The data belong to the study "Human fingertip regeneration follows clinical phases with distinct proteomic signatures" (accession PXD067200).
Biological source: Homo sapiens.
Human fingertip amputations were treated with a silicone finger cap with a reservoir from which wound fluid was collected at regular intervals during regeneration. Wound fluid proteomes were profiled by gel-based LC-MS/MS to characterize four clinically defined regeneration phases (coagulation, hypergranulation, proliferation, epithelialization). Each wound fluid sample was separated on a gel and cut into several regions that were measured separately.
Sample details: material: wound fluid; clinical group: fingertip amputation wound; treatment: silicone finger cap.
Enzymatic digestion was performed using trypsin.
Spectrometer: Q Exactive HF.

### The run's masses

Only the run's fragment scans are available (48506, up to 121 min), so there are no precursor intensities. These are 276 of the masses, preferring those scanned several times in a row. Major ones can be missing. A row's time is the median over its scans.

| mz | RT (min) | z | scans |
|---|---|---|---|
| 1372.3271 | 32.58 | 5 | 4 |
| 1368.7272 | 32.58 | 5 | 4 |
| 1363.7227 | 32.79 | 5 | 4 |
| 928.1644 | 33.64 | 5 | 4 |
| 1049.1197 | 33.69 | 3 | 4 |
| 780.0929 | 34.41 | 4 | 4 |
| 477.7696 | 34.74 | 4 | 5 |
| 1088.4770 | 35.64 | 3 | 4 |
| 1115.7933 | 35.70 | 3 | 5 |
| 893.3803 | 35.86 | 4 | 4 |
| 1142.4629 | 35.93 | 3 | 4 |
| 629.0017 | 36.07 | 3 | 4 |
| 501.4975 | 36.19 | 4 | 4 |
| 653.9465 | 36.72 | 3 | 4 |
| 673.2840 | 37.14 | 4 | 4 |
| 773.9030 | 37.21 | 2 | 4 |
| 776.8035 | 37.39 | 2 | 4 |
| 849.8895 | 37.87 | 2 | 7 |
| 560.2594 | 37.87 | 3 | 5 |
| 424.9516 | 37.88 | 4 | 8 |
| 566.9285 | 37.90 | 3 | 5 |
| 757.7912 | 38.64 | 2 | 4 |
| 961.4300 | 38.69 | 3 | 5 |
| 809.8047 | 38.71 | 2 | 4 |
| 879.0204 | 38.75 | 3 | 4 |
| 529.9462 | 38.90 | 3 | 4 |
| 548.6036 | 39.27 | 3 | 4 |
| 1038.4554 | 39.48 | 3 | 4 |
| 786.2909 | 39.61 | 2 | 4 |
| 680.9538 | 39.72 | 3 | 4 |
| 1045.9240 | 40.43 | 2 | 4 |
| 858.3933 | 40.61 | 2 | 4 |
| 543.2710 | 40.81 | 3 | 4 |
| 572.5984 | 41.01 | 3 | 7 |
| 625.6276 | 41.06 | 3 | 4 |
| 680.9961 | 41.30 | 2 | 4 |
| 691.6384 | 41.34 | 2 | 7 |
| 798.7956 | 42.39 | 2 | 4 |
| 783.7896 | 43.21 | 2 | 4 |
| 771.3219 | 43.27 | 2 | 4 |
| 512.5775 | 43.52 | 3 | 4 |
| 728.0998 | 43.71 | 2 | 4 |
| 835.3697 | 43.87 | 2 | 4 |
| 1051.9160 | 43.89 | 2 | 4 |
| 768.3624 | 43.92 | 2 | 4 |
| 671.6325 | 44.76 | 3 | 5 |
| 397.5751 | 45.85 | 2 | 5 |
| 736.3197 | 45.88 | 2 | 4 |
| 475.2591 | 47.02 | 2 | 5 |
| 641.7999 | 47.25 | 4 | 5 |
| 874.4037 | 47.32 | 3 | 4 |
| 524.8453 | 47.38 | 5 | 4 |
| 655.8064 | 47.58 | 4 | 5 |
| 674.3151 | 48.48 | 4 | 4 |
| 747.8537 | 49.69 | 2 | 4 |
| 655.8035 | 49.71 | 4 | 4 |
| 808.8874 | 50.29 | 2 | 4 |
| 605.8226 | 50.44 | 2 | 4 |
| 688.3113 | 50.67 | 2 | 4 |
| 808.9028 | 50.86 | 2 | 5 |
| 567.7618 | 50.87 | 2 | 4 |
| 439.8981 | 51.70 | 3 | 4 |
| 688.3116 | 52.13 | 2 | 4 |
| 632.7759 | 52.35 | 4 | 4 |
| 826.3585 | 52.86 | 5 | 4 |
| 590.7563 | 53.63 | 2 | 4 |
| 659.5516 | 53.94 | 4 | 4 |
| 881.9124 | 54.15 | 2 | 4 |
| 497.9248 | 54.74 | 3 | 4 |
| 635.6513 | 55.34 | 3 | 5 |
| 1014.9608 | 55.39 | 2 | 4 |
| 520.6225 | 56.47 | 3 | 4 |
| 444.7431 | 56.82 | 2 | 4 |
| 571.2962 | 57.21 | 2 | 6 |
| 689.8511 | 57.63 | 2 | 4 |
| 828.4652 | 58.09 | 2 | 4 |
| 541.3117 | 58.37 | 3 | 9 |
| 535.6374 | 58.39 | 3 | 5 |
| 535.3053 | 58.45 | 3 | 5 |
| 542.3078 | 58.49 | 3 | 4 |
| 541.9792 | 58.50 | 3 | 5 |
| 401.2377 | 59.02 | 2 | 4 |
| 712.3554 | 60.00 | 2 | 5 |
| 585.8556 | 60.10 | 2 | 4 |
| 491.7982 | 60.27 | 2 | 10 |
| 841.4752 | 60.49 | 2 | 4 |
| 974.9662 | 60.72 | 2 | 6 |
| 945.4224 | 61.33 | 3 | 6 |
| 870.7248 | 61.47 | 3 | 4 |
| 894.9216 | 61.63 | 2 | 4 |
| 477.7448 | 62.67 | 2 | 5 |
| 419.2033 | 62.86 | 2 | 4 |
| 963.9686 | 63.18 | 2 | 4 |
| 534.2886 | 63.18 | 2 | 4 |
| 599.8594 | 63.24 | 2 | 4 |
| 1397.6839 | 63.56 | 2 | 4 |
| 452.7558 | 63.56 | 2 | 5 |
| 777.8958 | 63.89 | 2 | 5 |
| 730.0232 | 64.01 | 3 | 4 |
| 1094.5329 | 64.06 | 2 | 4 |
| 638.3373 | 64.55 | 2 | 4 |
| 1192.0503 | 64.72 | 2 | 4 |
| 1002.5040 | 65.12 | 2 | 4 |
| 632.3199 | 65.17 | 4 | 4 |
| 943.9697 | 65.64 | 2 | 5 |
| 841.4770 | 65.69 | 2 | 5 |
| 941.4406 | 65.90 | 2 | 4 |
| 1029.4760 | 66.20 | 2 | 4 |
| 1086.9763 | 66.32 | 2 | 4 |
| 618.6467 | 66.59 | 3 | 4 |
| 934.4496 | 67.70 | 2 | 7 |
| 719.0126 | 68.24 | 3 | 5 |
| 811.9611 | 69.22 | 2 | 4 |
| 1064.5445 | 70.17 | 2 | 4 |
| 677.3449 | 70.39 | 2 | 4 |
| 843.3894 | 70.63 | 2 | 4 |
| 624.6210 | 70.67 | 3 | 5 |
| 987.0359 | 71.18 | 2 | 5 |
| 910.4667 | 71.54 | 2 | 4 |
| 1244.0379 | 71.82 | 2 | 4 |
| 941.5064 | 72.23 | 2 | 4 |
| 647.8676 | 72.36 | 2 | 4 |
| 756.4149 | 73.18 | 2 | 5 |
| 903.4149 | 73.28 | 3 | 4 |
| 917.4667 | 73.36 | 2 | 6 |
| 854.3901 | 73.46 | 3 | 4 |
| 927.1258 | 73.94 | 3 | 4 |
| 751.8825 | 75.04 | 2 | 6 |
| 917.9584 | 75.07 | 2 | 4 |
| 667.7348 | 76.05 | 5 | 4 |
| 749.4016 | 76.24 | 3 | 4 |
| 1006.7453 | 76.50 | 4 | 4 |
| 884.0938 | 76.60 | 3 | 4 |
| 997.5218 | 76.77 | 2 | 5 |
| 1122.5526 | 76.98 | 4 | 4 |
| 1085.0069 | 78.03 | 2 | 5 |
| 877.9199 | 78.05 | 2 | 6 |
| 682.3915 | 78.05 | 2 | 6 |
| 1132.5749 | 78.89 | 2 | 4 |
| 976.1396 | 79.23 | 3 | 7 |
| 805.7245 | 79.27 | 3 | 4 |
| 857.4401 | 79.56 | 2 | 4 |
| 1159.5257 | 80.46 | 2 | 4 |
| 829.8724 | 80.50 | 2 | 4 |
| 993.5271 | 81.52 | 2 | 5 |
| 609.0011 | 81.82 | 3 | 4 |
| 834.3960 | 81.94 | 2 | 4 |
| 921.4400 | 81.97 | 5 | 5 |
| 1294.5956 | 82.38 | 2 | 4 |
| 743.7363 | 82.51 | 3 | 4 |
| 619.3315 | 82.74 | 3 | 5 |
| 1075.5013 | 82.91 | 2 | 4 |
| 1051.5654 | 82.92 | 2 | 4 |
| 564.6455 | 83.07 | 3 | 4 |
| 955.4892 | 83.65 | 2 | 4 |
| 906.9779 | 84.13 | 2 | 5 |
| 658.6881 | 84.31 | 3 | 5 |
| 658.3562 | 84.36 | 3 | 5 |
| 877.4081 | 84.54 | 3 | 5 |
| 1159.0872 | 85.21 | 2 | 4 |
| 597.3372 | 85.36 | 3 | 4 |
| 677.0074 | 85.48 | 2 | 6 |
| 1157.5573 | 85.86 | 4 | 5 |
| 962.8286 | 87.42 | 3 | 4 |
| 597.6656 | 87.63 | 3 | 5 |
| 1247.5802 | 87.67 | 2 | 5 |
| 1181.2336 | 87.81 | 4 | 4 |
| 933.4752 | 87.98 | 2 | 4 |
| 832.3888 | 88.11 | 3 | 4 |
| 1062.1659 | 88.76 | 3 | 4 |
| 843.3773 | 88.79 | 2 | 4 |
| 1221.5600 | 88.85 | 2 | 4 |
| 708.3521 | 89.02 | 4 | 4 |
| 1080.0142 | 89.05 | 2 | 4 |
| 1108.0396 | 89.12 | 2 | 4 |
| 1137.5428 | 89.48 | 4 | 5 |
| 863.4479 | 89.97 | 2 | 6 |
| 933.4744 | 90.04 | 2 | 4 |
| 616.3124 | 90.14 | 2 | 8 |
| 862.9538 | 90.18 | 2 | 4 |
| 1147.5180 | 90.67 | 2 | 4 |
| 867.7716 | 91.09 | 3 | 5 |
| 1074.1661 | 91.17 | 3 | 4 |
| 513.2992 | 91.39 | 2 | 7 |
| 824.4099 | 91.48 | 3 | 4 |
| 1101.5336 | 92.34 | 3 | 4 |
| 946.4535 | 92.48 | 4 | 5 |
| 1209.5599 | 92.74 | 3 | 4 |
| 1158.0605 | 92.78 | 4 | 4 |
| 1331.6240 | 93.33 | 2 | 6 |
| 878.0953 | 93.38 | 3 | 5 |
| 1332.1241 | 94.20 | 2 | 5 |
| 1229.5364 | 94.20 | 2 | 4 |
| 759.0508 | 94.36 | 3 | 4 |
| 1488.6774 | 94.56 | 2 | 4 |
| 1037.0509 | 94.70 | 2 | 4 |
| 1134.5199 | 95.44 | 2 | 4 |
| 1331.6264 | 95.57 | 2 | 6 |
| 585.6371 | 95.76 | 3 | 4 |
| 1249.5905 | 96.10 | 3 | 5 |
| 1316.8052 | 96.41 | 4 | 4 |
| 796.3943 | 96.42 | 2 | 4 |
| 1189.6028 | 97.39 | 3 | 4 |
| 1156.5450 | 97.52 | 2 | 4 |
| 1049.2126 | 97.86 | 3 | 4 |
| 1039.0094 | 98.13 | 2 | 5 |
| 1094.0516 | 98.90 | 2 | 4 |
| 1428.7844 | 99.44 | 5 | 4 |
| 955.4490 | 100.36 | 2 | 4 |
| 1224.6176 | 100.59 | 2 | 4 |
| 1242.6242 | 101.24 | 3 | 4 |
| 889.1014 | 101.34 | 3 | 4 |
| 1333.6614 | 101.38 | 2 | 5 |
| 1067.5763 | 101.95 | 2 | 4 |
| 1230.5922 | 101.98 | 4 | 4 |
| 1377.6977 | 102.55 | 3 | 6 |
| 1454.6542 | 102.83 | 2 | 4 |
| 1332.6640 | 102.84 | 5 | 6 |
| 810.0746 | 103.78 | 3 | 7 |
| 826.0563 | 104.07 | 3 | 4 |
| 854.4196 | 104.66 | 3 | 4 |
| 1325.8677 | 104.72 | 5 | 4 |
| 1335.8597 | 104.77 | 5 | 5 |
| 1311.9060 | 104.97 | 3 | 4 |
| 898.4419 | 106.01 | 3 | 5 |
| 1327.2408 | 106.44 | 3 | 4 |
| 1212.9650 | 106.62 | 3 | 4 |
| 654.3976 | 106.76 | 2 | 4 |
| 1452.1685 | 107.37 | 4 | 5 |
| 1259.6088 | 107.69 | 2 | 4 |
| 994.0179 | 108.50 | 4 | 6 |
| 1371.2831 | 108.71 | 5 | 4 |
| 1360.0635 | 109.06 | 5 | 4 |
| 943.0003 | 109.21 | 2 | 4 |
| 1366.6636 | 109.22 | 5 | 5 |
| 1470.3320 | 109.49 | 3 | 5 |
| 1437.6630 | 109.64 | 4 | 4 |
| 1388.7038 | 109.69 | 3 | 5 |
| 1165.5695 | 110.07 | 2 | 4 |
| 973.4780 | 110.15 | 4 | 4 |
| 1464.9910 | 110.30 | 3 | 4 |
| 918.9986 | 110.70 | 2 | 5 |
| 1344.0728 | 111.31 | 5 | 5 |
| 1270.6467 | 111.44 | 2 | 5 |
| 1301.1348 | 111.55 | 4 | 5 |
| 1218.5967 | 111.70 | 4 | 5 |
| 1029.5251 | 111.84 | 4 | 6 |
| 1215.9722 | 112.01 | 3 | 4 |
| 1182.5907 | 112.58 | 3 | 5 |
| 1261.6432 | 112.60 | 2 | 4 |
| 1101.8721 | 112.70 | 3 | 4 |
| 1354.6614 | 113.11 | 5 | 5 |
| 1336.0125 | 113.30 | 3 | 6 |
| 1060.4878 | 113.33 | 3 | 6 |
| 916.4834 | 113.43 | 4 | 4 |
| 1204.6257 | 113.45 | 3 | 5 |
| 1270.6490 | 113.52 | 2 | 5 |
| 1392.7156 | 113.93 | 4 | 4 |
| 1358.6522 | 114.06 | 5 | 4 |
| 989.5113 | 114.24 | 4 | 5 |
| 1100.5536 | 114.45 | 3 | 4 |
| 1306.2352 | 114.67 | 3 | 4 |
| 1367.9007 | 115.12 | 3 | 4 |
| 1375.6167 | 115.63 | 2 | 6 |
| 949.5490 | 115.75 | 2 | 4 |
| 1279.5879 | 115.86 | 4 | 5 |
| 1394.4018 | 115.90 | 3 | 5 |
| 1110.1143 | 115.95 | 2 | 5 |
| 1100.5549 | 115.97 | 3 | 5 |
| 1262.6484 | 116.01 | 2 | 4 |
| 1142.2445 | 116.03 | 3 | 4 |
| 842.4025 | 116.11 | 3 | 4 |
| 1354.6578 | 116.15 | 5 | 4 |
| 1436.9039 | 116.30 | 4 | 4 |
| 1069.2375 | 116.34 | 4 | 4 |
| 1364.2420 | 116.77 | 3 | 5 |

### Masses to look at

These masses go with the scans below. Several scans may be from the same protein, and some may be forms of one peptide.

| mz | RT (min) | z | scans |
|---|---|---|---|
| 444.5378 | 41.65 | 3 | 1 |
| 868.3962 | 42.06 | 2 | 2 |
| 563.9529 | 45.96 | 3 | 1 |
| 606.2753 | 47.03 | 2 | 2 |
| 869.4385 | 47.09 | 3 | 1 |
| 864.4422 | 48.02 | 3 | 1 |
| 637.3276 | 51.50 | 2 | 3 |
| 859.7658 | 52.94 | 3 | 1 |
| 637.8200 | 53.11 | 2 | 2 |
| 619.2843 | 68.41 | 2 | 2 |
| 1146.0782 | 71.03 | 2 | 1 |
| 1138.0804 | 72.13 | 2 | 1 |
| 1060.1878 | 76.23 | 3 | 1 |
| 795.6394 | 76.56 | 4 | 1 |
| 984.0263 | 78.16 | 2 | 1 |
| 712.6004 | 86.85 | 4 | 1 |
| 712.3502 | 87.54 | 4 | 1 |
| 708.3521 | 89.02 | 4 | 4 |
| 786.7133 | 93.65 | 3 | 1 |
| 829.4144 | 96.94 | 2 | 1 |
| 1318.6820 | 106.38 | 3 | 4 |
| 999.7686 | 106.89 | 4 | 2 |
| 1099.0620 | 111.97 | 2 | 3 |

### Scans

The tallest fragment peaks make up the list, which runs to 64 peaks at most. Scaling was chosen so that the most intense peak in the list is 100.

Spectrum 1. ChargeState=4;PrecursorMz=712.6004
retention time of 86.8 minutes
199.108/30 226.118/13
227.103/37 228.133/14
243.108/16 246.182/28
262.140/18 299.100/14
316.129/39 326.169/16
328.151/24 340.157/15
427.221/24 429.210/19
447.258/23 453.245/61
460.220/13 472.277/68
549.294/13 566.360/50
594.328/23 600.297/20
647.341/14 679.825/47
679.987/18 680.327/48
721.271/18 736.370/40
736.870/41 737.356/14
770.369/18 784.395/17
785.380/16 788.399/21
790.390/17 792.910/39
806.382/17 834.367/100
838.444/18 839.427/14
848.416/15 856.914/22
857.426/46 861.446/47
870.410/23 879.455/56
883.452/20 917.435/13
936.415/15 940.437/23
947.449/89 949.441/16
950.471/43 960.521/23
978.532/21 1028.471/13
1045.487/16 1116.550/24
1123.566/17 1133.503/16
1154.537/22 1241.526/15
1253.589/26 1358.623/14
Ion assignments: -
Sequences that fit: no confident match

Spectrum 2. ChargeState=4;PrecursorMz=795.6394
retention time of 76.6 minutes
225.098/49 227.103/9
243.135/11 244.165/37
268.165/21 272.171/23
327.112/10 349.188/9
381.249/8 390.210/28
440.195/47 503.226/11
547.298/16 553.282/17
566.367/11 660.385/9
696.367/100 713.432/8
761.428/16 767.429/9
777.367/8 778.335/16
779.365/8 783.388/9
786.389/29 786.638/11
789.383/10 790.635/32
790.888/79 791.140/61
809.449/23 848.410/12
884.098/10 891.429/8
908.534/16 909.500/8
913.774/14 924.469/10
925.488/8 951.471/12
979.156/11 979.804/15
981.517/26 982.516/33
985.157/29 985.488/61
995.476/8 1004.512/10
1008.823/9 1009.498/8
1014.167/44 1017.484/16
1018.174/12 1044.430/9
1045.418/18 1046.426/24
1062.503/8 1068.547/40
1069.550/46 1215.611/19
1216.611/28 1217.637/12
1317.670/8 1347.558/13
Ion assignments: -
Sequences that fit: no peptide assigned

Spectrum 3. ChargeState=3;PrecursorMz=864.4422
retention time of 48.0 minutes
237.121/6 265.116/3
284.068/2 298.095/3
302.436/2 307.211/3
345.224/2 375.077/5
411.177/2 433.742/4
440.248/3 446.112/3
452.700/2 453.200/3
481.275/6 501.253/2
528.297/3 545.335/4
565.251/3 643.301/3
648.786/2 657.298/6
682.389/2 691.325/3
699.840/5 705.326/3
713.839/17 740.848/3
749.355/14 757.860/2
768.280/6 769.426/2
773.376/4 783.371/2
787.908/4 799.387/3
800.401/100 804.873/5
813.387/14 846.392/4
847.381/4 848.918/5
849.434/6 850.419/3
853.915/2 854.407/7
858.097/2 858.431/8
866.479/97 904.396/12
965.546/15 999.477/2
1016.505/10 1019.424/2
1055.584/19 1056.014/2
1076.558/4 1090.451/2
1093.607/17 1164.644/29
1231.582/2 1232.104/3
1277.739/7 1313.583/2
Ion assignments:
- y3 +VAR, 345.224
- y5 +TV, 545.335
- y6 +H, 682.389
- y7 +S, 769.426
- y8 +P, 866.479
- y8^2+, 433.742
- y9 +V, 965.546
- y10 +Q, 1093.607
- y11 +A, 1164.644
- y12 +L, 1277.739
- y14^2+ +C(cam)H, 787.908
- y21^2+, 1232.104
- b4, 440.248
- b3-H2O, 307.211
- b8-H2O, 999.477
- b10-H2O^2+, 648.786
- b11-H2O^2+, 705.326
- b12-H2O^2+, 740.848
- b13-H2O^2+, 804.873
- b14-H2O^2+, 854.407
- parent-H2O^3+, 858.431
- internal C(cam)H, 298.095
- internal C(cam)HL, 411.177
Sequences that fit:
1. KPVDEYK(ac)DC(cam)HLAQVPSHTVVAR (moderate)

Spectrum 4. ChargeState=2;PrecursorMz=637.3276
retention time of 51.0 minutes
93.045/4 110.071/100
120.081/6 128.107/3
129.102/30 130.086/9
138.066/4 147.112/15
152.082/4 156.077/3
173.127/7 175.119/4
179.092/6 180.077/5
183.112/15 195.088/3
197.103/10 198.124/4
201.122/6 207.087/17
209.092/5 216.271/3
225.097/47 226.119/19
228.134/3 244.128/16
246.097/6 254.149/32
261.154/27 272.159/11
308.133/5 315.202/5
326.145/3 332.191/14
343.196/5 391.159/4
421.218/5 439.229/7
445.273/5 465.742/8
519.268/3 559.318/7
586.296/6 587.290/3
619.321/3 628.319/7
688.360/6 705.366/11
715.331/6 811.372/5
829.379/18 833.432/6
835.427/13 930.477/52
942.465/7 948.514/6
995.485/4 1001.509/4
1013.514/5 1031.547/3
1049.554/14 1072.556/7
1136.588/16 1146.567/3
Ion assignments:
- y1 +K, 147.112
- y2 +N, 261.154
- y3 +A, 332.191
- y4 +L, 445.273
- y5 +N, 559.318
- y6 +E, 688.360
- y7 +F, 835.427
- y8 +I, 948.514
- y9 +T, 1049.554
- y10 +S, 1136.588
- b2 +HS, 225.097
- b3 +T, 326.145
- b4 +I, 439.229
- b5 +F, 586.296
- b6 +E, 715.331
- b7 +N, 829.379
- b8 +L, 942.465
- y1-H2O, 129.102
- y1-NH3, 130.086
- y2-NH3, 244.128
- y9-H2O, 1031.547
- b2-H2O, 207.087
- b3-H2O, 308.133
- b4-H2O, 421.218
- b7-H2O, 811.372
- b9-H2O, 995.485
- a2, 197.103
- parent-H2O^2+, 628.319
- internal NL, 228.134
- internal FEN, 391.159
- immonium H, 110.071
- immonium F, 120.081
Sequences that fit:
1. HSTIFENLANK (very high)

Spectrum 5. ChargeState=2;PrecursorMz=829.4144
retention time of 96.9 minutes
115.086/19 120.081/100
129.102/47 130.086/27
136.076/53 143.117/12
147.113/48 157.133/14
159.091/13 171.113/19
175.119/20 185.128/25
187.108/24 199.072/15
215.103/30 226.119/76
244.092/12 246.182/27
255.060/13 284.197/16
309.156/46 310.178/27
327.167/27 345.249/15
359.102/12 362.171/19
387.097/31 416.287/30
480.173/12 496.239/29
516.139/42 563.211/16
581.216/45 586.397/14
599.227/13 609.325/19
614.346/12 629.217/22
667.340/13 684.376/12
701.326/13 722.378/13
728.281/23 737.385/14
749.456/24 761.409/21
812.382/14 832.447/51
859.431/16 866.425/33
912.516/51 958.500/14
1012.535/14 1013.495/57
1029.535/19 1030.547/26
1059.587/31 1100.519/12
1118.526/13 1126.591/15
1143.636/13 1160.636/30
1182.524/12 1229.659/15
Ion assignments:
- y1 +K, 147.113
- y2 +V, 246.182
- y3 +V, 345.249
- y4 +A, 416.287
- y6 +AV, 586.397
- y7 +Y, 749.456
- y8 +Y, 912.516
- y9 +F, 1059.587
- y10 +T, 1160.636
- b5, 599.227
- y1-H2O, 129.102
- y1-NH3, 130.086
- y12-H2O^2+, 684.376
- b2-H2O, 255.060
- b4-H2O, 480.173
- b5-H2O, 581.216
- b6-H2O, 728.281
- internal PQT-H2O, 309.156
- internal PQT, 327.167
- immonium F, 120.081
- immonium Y, 136.076
Sequences that fit:
1. (fo)-EDPQTFYYAVAVVK (high)

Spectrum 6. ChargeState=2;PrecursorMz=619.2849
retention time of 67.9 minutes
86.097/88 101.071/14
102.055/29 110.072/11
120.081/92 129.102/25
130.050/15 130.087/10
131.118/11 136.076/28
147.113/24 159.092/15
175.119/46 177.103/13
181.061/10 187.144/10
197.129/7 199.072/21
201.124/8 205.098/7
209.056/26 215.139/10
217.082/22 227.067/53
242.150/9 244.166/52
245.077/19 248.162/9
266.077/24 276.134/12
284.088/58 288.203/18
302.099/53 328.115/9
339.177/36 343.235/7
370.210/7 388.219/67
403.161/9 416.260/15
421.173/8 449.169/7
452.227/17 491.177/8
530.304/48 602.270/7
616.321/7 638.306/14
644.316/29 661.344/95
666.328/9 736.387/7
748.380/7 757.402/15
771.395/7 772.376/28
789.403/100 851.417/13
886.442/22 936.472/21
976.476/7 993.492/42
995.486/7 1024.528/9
Ion assignments:
- y1 +R, 175.119
- y2 +L, 288.203
- y3 +Q, 416.260
- y4 +N, 530.304
- y5 +M, 661.344
- y6 +Q, 789.403
- y7 +F, 936.472
- y8 +G, 993.492
- b2 +(ac)-DS, 245.077
- b3 +G, 302.099
- b4 +F, 449.169
- y5-NH3, 644.316
- y6-NH3, 772.376
- b2-H2O, 227.067
- b3-H2O, 284.088
- a1, 130.050
- a2, 217.082
- a4, 421.173
- internal GF-CO, 177.103
- internal GF, 205.098
- internal QL, 242.150
- internal FQ, 276.134
- immonium L/I, 86.097
- immonium Q, 101.071
- immonium F, 120.081
Sequences that fit:
1. (ac)-DSGFQMNQLR (high)

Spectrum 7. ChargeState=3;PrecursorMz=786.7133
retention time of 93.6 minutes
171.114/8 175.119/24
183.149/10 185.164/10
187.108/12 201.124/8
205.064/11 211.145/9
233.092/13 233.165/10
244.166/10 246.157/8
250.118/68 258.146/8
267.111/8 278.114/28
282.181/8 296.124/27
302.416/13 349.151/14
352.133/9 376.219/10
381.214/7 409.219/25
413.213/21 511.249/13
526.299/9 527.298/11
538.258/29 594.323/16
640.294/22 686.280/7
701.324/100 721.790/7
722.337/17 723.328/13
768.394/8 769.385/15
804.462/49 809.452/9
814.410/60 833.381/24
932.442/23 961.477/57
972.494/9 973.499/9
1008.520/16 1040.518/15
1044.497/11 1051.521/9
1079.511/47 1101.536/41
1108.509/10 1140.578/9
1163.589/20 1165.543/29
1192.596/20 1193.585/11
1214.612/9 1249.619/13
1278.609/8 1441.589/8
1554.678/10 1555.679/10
Ion assignments: -
Sequences that fit: no peptide assigned

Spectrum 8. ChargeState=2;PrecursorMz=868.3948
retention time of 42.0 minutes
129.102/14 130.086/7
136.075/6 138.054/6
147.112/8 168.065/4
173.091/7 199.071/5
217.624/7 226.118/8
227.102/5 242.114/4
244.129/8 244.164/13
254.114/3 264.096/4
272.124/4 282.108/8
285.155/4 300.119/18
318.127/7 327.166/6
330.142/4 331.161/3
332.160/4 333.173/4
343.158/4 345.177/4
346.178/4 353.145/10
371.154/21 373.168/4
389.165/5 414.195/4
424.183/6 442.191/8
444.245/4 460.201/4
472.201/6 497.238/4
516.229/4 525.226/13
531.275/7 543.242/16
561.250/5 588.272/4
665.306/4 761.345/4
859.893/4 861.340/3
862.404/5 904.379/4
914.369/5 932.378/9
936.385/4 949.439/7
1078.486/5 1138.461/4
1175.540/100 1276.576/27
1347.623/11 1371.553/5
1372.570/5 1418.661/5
Ion assignments:
- y10, 1078.486
- y11 +P, 1175.540
- y11^2+, 588.272
- y12 +T, 1276.576
- b3 +TDK, 345.177
- b4 +D, 460.201
- b5 +T, 561.250
- b2-H2O, 199.071
- b3-H2O, 327.166
- b4-H2O, 442.191
- b5-H2O, 543.242
- parent-NH3^2+, 859.893
- internal DTPG, 371.154
Sequences that fit:
1. TDKDTPGITGSSC(cam)P(ox)QR (very low)
2. TDKDTP(ox)GITGSSC(cam)PQR (very low)

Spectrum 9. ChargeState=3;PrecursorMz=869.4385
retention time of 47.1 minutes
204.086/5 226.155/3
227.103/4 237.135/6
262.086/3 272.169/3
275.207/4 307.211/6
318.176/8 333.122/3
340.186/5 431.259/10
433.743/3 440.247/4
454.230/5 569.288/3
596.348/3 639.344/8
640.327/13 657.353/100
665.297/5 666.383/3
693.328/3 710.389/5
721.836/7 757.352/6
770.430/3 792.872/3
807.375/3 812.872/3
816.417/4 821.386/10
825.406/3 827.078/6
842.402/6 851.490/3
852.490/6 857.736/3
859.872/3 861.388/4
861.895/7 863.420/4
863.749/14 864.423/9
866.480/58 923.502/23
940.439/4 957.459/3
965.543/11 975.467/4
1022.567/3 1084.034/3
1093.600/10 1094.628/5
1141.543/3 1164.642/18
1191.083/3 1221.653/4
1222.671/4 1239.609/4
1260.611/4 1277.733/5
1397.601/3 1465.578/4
Ion assignments:
- y8, 866.480
- y8^2+, 433.743
- y9 +V, 965.543
- y10 +Q, 1093.600
- y11 +A, 1164.642
- y12 +L, 1277.733
- y14^2+ +C(cam)H(cam), 816.417
- y18^2+, 1084.034
- y19^2+ +D, 1141.543
- y20^2+ +V, 1191.083
- y21^2+ +P, 1239.609
- b2 +KP, 226.155
- b4 +VD, 440.247
- b5 +E, 569.288
- b8 +YKD, 975.467
- b10^2+ +C(cam)H(cam), 665.297
- b11^2+ +L, 721.836
- b12^2+ +A, 757.352
- b13^2+ +Q, 821.386
- b3-H2O, 307.211
- b8-H2O, 957.459
- b13-NH3^2+, 812.872
- parent-H2O^3+, 863.420
- parent-NH3^3+, 863.749
Sequences that fit:
1. KPVDEYKDC(cam)H(cam)LAQVPSHTVVAR (high)

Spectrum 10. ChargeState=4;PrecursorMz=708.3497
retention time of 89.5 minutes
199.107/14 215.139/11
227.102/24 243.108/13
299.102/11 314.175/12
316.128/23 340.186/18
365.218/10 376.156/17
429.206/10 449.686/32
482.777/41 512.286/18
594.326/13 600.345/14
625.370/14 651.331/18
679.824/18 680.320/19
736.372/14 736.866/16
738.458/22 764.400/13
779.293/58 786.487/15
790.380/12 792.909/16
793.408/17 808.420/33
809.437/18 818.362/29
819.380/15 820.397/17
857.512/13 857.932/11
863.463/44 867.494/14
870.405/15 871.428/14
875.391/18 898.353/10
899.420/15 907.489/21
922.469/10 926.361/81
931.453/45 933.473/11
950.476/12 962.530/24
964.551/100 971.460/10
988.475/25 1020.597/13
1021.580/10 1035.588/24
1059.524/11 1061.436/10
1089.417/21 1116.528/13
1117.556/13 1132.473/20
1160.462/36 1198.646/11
Ion assignments: -
Sequences that fit: no confident match

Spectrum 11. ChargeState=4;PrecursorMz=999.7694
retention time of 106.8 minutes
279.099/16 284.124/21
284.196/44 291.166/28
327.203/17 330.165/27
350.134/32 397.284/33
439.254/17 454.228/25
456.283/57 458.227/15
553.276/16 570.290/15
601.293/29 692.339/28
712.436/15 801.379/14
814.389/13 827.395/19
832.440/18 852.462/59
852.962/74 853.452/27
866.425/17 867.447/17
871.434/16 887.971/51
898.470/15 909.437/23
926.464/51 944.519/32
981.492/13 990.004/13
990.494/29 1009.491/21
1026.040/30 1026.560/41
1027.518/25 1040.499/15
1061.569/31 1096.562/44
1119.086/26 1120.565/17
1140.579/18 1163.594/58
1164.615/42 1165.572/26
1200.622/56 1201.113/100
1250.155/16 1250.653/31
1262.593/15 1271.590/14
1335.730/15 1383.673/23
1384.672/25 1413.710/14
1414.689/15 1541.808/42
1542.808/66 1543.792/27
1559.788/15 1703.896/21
Ion assignments:
- y3 +GSK, 291.166
- y4 +Y, 454.228
- y5 +F, 601.293
- y7 +AE, 801.379
- y10 +PVV, 1096.562
- y15^2+, 852.962
- y18^2+ +YLA, 1026.560
- y21^2+ +YDA, 1201.113
- y22^2+ +V, 1250.653
- y24^2+ +GL, 1335.730
- b4, 327.203
- b6 +NE, 570.290
- b9 +ADA, 827.395
- b10 +V, 926.464
- b11 +T, 1027.518
- b12 +L, 1140.579
- b15 +DAG, 1383.673
- y9-H2O, 981.492
- b10-NH3, 909.437
- b11-H2O, 1009.491
- internal TLD, 330.165
- internal YDA, 350.134
- b15 isotope, 1384.672
Sequences that fit:
1. AIAANEADAVTLDAGLVYDAYLAPNNLK(me3)PVVAEFYGSK (very low)

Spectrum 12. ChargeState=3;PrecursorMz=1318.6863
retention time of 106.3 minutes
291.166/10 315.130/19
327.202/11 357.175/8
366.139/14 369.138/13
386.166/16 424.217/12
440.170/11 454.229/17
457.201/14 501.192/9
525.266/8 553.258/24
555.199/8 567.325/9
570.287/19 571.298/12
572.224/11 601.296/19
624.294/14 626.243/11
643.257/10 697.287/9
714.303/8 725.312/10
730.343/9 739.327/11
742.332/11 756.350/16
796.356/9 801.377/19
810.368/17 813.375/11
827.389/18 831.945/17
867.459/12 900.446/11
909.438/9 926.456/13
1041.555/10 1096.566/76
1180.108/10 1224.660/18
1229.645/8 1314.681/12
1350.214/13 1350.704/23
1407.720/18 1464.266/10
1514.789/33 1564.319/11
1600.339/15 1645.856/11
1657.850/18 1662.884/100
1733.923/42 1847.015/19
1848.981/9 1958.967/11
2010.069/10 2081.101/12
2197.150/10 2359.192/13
Ion assignments:
- y3 +GSK, 291.166
- y4 +Y, 454.229
- y5 +F, 601.296
- y6 +E, 730.343
- y7 +A, 801.377
- y8 +V, 900.446
- y10 +PV, 1096.566
- y11 +K, 1224.660
- y15, 1662.884
- y15^2+, 831.945
- y16 +A, 1733.923
- y16^2+, 867.459
- y17 +L, 1847.015
- y18 +Y, 2010.069
- y19 +A, 2081.101
- y21 +YD, 2359.192
- y21^2+, 1180.108
- y22^2+ +V, 1229.645
- y24^2+ +GL, 1314.681
- y25^2+ +A, 1350.214
- y26^2+ +D, 1407.720
- y27^2+ +L, 1464.266
- y28^2+ +T, 1514.789
- y29^2+ +V, 1564.319
- b4, 327.202
- b6 +NE, 570.287
- b8 +AD, 756.350
- b9 +A, 827.389
- b10 +V, 926.456
- y15-NH3, 1645.856
- b5-NH3, 424.217
- b6-NH3, 553.258
- b7-NH3, 624.294
- b8-NH3, 739.327
- b9-NH3, 810.368
- b10-NH3, 909.438
- internal ANE, 315.130
- internal ADAV, 357.175
- internal AANE, 386.166
- internal PNNLK, 567.325
Sequences that fit:
1. AIAANEADAVTLDAGLVYDAYLAPNNLKPVVAEFYGSK (very high)

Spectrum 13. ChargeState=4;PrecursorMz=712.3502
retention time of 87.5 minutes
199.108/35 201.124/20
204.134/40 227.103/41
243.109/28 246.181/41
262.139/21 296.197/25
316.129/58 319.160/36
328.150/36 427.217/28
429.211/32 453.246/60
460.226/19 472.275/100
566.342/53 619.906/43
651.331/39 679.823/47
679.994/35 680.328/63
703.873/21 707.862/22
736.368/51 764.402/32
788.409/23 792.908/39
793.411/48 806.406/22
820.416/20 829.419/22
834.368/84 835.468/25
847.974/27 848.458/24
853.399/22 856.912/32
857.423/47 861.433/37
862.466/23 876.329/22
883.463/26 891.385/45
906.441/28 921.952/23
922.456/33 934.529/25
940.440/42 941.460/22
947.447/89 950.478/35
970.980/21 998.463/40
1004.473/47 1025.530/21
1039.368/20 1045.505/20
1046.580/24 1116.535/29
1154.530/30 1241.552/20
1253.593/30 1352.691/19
Ion assignments:
- y2 +DK, 262.139
- y6, 788.409
- y8 +QE, 1045.505
- y9 +A, 1116.535
- y11^2+ +NQ, 679.823
- y12^2+ +L, 736.368
- y13^2+ +L, 792.908
- y14^2+ +E, 857.423
- y15^2+ +W, 950.478
- b8, 834.368
- b9 +I, 947.447
- y15-H2O^2+, 941.460
- b15-H2O^2+, 856.912
- internal IWE, 429.211
- y11^2+ isotope, 680.328
- y13^2+ isotope, 793.411
Sequences that fit:
1. SM(ox)GGKEDLIWELLNQAQEHFGK(cam)DK (very low)
2. SM(ox)GGKEDLIWELLNQAQEH(cam)FGKDK (very low)

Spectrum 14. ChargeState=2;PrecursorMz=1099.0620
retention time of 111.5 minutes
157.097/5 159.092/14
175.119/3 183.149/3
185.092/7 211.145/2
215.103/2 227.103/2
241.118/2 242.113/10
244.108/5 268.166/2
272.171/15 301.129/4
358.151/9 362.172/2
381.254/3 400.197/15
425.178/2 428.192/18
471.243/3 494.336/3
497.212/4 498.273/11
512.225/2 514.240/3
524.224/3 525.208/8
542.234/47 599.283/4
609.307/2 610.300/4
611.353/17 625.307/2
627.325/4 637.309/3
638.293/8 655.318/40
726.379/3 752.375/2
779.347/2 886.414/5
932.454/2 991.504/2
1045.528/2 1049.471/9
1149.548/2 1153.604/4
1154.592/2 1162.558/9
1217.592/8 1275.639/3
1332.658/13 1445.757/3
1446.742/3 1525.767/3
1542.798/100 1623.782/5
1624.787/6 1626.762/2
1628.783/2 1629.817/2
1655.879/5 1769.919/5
Ion assignments:
- y1 +R, 175.119
- y2 +P, 272.171
- y4 +PE, 498.273
- y5 +L, 611.353
- y6 +D, 726.379
- y7 +C(cam), 886.414
- y8 +Y, 1049.471
- y9 +L, 1162.558
- y10 +L, 1275.639
- y11 +G, 1332.658
- y12 +I, 1445.757
- y13 +P, 1542.798
- y14 +I, 1655.879
- y15 +N, 1769.919
- b2 +(+26)-SA, 185.092
- b3 +G, 242.113
- b4 +W, 428.192
- b5 +N, 542.234
- b6 +I, 655.318
- b7 +P, 752.375
- y13-NH3, 1525.767
- b5-H2O, 524.224
- b5-NH3, 525.208
- b6-H2O, 637.309
- b6-NH3, 638.293
- a2, 157.097
- a4, 400.197
- a5, 514.240
- a6, 627.325
- internal IP-CO, 183.149
- internal IP, 211.145
- internal PE, 227.103
- internal GW, 244.108
- internal PIG, 268.166
- internal WN, 301.129
- internal GWN, 358.151
- internal PIGLL, 494.336
- immonium W, 159.092
Sequences that fit:
1. (+26)-SAGWNIPIGLLYC(cam)DLPEPR (high)

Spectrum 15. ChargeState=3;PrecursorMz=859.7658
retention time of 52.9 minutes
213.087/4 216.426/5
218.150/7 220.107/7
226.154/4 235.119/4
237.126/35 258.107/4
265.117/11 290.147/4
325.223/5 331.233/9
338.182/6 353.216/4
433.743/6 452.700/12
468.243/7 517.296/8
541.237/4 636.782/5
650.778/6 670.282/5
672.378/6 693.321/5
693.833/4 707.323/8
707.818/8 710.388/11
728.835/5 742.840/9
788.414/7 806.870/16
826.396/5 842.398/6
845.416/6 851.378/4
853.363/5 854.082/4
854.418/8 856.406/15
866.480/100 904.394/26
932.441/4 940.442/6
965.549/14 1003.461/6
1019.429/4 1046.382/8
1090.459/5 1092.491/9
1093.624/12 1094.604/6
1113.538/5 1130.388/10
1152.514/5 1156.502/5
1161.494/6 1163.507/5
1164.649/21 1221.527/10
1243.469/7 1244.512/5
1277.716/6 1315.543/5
Ion assignments:
- y8, 866.480
- y8^2+, 433.743
- y9 +V, 965.549
- y11 +AQ, 1164.649
- y12 +L, 1277.716
- y15^2+ +DC(cam)H, 845.416
- b3 +K(fo)PV, 353.216
- b4 +D, 468.243
- b8, 1003.461
- b9 +C(cam), 1163.507
- b10^2+ +H, 650.778
- b11^2+ +L, 707.323
- b12^2+ +A, 742.840
- b13^2+ +Q, 806.870
- b14^2+ +V, 856.406
- b2-NH3, 237.126
- a2, 226.154
- a3, 325.223
- parent-NH3^3+, 854.082
- internal HTV, 338.182
- parent-NH3^3+ isotope, 854.418
Sequences that fit:
1. K(fo)PVDEYKDC(cam)HLAQVPSHTVVAR (very low)

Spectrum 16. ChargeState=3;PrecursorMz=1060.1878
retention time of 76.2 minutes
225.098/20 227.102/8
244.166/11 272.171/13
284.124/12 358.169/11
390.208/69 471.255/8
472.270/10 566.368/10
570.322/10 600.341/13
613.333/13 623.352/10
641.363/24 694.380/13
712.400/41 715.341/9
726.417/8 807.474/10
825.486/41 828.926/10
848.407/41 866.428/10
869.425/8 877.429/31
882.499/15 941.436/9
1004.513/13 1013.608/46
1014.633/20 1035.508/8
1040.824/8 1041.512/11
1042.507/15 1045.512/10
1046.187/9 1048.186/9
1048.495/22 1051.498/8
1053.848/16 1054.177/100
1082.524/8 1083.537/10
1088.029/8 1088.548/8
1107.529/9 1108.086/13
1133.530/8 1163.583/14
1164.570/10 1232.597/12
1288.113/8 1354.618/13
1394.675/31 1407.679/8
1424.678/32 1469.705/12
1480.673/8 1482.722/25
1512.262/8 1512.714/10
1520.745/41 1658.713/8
Ion assignments:
- y3 +NTR, 390.208
- y8, 1004.513
- y11 +QYE, 1424.678
- y13^2+ +RD, 848.407
- y15^2+ +AD, 941.436
- y17^2+ +NK(me3), 1083.537
- y20^2+ +NLA, 1232.597
- b2 +HS, 225.098
- b6, 715.341
- b6^2+, 358.169
- b18^2+, 1088.029
- y11-NH3, 1407.679
- y21-H2O^2+, 1288.113
- y25-H2O^2+, 1512.262
- y25-NH3^2+, 1512.714
- b15-NH3^2+, 869.425
- parent-H2O^3+, 1054.177
- internal NK(me3)AD, 471.255
Sequences that fit:
1. HSTIFENLANK(me3)ADRDQYELLC(cam)LDNTR (low)

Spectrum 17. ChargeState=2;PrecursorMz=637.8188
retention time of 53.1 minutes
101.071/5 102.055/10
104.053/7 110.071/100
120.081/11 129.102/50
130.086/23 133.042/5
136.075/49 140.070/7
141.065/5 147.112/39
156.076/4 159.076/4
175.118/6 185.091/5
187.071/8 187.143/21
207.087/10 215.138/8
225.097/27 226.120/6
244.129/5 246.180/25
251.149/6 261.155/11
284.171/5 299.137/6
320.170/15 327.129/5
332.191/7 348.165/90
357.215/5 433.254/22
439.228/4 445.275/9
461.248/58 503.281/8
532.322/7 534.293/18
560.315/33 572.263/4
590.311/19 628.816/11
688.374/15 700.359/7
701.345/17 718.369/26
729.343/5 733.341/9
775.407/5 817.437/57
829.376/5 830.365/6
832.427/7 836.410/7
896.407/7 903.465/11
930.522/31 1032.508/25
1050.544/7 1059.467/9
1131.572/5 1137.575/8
Against scan 4, this peptide measures about 0.98 Da heavier. Shared peaks include that scan's b2, b4, y1, y2, y3 and y4. Shifted by that mass: scan 4's b7 to 830.365, y7 to 836.410, y9 to 1050.544, y10 to 1137.575.
Ion assignments:
- y1 +K, 147.112
- y2 +N, 261.155
- y3 +A, 332.191
- y4 +L, 445.275
- y7 +FEN(deam), 836.410
- y9 +TI, 1050.544
- y10 +S, 1137.575
- b2 +HS, 225.097
- b4 +TI, 439.228
- b7 +FEN(deam), 830.365
- y1-H2O, 129.102
- y1-NH3, 130.086
- y2-NH3, 244.129
- b2-H2O, 207.087
- parent-H2O^2+, 628.816
- immonium E, 102.055
- immonium H, 110.071
- immonium F, 120.081
Sequences that fit:
1. HSTIFEN(deam)LANK (high)

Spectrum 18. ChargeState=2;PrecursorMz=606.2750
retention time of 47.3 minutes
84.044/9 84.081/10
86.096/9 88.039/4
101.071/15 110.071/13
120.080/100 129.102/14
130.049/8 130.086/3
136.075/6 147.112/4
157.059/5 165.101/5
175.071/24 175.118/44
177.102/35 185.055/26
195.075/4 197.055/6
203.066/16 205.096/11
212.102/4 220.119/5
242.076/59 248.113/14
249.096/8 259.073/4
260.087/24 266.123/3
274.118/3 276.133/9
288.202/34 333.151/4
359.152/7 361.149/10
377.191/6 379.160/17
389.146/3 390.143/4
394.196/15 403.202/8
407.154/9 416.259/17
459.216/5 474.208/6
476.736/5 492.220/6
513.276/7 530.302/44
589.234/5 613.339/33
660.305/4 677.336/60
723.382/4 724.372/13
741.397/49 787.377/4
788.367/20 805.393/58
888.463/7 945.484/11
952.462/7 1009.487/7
Compared with scan 6, the neutral mass is about 26.02 Da lighter. Shared peaks include that scan's y1, y2, y3 and y4.
Ion assignments:
- y1 +R, 175.118
- y2 +L, 288.202
- y3 +Q, 416.259
- y4 +N, 530.302
- y5 +M(ox), 677.336
- y6 +Q, 805.393
- y6^2+, 403.202
- y7 +F, 952.462
- y7^2+, 476.736
- y8 +G, 1009.487
- b2 +DS, 203.066
- b3 +G, 260.087
- b4 +F, 407.154
- y4-NH3, 513.276
- y5-CH4SO, 613.339
- y5-NH3, 660.305
- y6-CH4SO, 741.397
- y6-NH3, 788.367
- y7-CH4SO, 888.463
- y8-CH4SO, 945.484
- b2-H2O, 185.055
- b3-H2O, 242.076
- b4-H2O, 389.146
- a1, 88.039
- a2, 175.071
- a4, 379.160
- internal GF-CO, 177.102
- internal GF, 205.096
- internal FQ, 276.133
- internal QM(ox)N, 390.143
- immonium Q-NH3, 84.044
- immonium L/I, 86.096
- immonium Q, 101.071
- immonium F, 120.080
Sequences that fit:
1. DSGFQM(ox)NQLR (very high)

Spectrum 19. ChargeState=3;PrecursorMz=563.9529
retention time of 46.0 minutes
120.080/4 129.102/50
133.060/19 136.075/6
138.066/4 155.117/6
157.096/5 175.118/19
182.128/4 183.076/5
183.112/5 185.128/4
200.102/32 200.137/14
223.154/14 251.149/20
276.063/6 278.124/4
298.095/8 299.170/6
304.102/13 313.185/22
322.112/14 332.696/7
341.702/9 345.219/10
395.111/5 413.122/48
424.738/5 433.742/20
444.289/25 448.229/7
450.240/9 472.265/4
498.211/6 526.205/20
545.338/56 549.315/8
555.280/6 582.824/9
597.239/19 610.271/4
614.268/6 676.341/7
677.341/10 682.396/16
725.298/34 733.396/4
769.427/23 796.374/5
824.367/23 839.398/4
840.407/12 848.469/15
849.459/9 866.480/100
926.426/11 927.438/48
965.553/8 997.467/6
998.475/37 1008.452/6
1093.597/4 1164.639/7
Relative to scan 9, the neutral mass is about 916.46 Da lighter. Recurring here: that scan's y8, y8^2+, y9, y10 and y11.
Ion assignments:
- y1 +R, 175.118
- y3 +VA, 345.219
- y4 +V, 444.289
- y5 +T, 545.338
- y6 +H, 682.396
- y6^2+, 341.702
- y7 +S, 769.427
- y8 +P, 866.480
- y8^2+, 433.742
- y9 +V, 965.553
- y10 +Q, 1093.597
- y11 +A, 1164.639
- y11^2+, 582.824
- y13^3+ +HL, 472.265
- b2 +DC(cam), 276.063
- b3 +H, 413.122
- b4 +L, 526.205
- b5 +A, 597.239
- b6 +Q, 725.298
- b7 +V, 824.367
- b9 +PS, 1008.452
- y6-H2O^2+, 332.696
- y8-H2O, 848.469
- y8-NH3, 849.459
- y8-H2O^2+, 424.738
- b3-H2O, 395.111
- a4, 498.211
- a7, 796.374
- internal LA, 185.128
- internal AQ, 200.102
- internal HL-CO, 223.154
- internal HL, 251.149
- internal C(cam)H, 298.095
- internal AQV, 299.170
- internal LAQ, 313.185
- internal HLAQ, 450.240
Sequences that fit:
1. DC(cam)HLAQVPSHTVVAR (very high)
Probably mixed in: KASYLDC(cam)IR, 2+, precursor 563.29. Ions: b2 200.137, y3 448.229, y5 676.341, y6 839.398, y8 997.467

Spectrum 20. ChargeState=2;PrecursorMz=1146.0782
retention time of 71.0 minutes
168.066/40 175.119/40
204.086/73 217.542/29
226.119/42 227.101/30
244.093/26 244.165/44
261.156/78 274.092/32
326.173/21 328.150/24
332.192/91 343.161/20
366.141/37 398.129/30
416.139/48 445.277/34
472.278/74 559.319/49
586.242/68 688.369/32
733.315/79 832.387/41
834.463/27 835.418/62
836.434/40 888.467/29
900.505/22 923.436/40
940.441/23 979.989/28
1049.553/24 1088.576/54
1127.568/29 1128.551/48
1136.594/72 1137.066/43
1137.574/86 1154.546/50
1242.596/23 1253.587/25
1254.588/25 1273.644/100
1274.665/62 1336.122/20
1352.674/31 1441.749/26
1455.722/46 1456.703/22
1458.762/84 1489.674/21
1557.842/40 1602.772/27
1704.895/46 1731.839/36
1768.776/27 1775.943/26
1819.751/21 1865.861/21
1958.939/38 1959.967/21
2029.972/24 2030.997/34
Compared with scan 4, the neutral mass is about 1017.50 Da heavier. Shared peaks include that scan's y2, y3, y4, y5, y6, y7, y9 and y10. Shifted by that mass: scan 4's b2 to 1242.596 (b12 here), b4 to 1456.703 (b14 here), b8 to 1959.967 (b18 here).
Ion assignments:
- y2 +NK, 261.156
- y3 +A, 332.192
- y4 +L, 445.277
- y5 +N, 559.319
- y6 +E, 688.369
- y7 +F, 835.418
- y9 +TI, 1049.553
- y10 +S, 1136.594
- y11 +H, 1273.644
- y20^2+, 1088.576
- b3 +DGA, 244.093
- b5 +GD, 416.139
- b7 +VA, 586.242
- b8 +F, 733.315
- b9 +V, 832.387
- b12 +K(cm)HS, 1242.596
- b14 +TI, 1456.703
- b18, 1959.967
- b19 +A, 2030.997
- y12-H2O, 1441.749
- b5-H2O, 398.129
- parent-H2O^2+, 1137.066
- parent-NH3^2+, 1137.574
- internal AGDV, 343.161
Sequences that fit:
1. DGAGDVAFVK(cm)HSTIFENLANK (moderate)

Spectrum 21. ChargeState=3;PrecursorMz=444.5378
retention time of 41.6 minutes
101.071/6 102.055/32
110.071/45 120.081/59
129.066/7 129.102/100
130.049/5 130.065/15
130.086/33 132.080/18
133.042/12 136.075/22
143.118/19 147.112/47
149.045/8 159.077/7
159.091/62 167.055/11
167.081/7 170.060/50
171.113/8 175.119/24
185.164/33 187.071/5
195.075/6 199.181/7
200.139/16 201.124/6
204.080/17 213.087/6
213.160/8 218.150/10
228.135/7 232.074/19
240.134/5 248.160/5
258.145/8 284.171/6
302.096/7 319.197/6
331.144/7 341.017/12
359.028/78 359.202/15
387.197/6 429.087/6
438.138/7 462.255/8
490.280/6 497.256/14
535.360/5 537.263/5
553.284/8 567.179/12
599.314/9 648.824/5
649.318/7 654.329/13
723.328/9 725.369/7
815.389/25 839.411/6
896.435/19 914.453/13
Ion assignments:
- y1 +K, 147.112
- y2 +T, 248.160
- y3 +A, 319.197
- y4 +E(me), 462.255
- y5 +H, 599.314
- y7 +SE, 815.389
- y8 +V, 914.453
- y1-H2O, 129.102
- y1-NH3, 130.086
- internal AVS-H2O, 240.134
- internal AVS, 258.145
- internal C(cam)AV, 331.144
- immonium E, 102.055
- immonium H, 110.071
- immonium C(cam), 133.042
- immonium W, 159.091
Sequences that fit:
1. WC(cam)AVSEHE(me)ATK (high)

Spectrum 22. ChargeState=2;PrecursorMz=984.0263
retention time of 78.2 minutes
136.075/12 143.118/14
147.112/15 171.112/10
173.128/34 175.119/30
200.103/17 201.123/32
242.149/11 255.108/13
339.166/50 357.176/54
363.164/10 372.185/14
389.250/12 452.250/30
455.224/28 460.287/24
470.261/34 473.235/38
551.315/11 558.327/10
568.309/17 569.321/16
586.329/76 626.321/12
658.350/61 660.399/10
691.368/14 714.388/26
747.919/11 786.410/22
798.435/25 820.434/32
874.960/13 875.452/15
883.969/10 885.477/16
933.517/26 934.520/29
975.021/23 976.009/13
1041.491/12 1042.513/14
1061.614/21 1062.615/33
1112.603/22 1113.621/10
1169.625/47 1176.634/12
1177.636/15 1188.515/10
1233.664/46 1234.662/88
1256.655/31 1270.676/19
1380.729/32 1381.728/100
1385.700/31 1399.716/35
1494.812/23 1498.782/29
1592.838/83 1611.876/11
Ion assignments:
- y1 +R, 175.119
- y6, 586.329
- y7 +Q, 714.388
- b3 +EVQ, 357.176
- b4 +L, 470.261
- b13, 1381.728
- b16 +PGG, 1592.838
- y14-H2O, 1380.729
- b3-H2O, 339.166
- b4-H2O, 452.250
- b5-H2O, 551.315
- a2, 201.123
- parent-H2O^2+, 975.021
Sequences that fit:
1. EVQLVE(cam)TGGGLIQPGGSLR (very low)

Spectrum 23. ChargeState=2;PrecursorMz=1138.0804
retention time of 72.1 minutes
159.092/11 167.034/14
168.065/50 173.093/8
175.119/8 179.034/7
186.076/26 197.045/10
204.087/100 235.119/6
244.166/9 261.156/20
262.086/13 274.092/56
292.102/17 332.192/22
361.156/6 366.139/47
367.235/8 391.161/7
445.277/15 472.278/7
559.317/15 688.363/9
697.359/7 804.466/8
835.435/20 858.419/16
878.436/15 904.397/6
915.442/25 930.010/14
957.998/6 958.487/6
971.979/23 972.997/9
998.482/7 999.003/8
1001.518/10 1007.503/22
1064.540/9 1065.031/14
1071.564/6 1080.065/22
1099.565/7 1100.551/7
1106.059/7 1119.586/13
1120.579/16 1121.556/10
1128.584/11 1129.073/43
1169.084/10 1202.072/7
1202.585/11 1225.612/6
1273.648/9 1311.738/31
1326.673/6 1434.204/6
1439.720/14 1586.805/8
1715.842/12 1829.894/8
Ion assignments:
- y2 +NK, 261.156
- y3 +A, 332.192
- y4 +L, 445.277
- y5 +N, 559.317
- y6 +E, 688.363
- y7 +F, 835.435
- y11, 1273.648
- b20^2+, 1065.031
- y10-NH3, 1119.586
- y17-H2O^2+, 957.998
- y17-NH3^2+, 958.487
- b11-H2O, 1121.556
- b19-H2O^2+, 999.003
- parent-H2O^2+, 1129.073
- internal FEN, 391.161
Sequences that fit:
1. (ac)-DGAGDVAFVKHSTIFENLANK (very low)
2. DGAGDVAFVK(ac)HSTIFENLANK (very low)

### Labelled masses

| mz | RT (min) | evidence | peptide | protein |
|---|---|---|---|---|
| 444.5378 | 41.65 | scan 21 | WC(cam)AVSEHE(me)ATK | TF |
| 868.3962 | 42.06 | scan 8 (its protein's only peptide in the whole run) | TDKDTPGITGSSC(cam)P(ox)QR (only a guess) | CCDC168, if the peptide is right (rests on one peptide) |
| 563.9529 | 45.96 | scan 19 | DC(cam)HLAQVPSHTVVAR | TF |
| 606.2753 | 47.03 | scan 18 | DSGFQM(ox)NQLR | TF |
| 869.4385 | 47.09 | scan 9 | KPVDEYKDC(cam)H(cam)LAQVPSHTVVAR | TF |
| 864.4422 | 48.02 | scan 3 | KPVDEYK(ac)DC(cam)HLAQVPSHTVVAR (uncertain) | TF, if the peptide is right |
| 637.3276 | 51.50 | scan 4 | HSTIFENLANK | TF |
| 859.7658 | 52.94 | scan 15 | K(fo)PVDEYKDC(cam)HLAQVPSHTVVAR (only a guess) | TF, if the peptide is right |
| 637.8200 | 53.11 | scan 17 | HSTIFEN(deam)LANK | TF |
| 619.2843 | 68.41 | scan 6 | (ac)-DSGFQMNQLR | TF |
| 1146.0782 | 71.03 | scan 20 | DGAGDVAFVK(cm)HSTIFENLANK (uncertain) | TF, if the peptide is right |
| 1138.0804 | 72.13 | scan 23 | (ac)-DGAGDVAFVKHSTIFENLANK (only a guess) | TF, if the peptide is right |
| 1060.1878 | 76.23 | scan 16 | HSTIFENLANK(me3)ADRDQYELLC(cam)LDNTR (only a guess) | TF, if the peptide is right |
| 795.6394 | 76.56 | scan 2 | no label | - |
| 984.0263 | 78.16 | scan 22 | EVQLVE(cam)TGGGLIQPGGSLR (only a guess) | Immunoglobulin alpha-2 heavy chain (P0DOX2) (or a close relative), if the peptide is right |
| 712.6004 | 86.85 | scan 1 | no label | - |
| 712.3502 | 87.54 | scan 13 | SM(ox)GGKEDLIWELLNQAQEHFGK(cam)DK (only a guess) | TF, if the peptide is right |
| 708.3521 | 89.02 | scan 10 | no label | - |
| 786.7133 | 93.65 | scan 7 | no label | - |
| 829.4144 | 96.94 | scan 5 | (fo)-EDPQTFYYAVAVVK | TF |
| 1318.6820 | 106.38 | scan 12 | AIAANEADAVTLDAGLVYDAYLAPNNLKPVVAEFYGSK | TF |
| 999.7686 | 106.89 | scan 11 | AIAANEADAVTLDAGLVYDAYLAPNNLK(me3)PVVAEFYGSK (only a guess) | TF, if the peptide is right |
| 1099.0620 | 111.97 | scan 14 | (+26)-SAGWNIPIGLLYC(cam)DLPEPR | TF |

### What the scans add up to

- Scans 4, 5, 6, 9, 12, 14, 17, 18, 19 and 21: 8 peptides of Serotransferrin (TF, P02787). These scans cover residues 27-37, 70-121, 123-132, 144-162, 226-236 and 252-273 of its 698 residues. Scans 3, 11, 13, 15, 16, 20 and 23 may belong here too.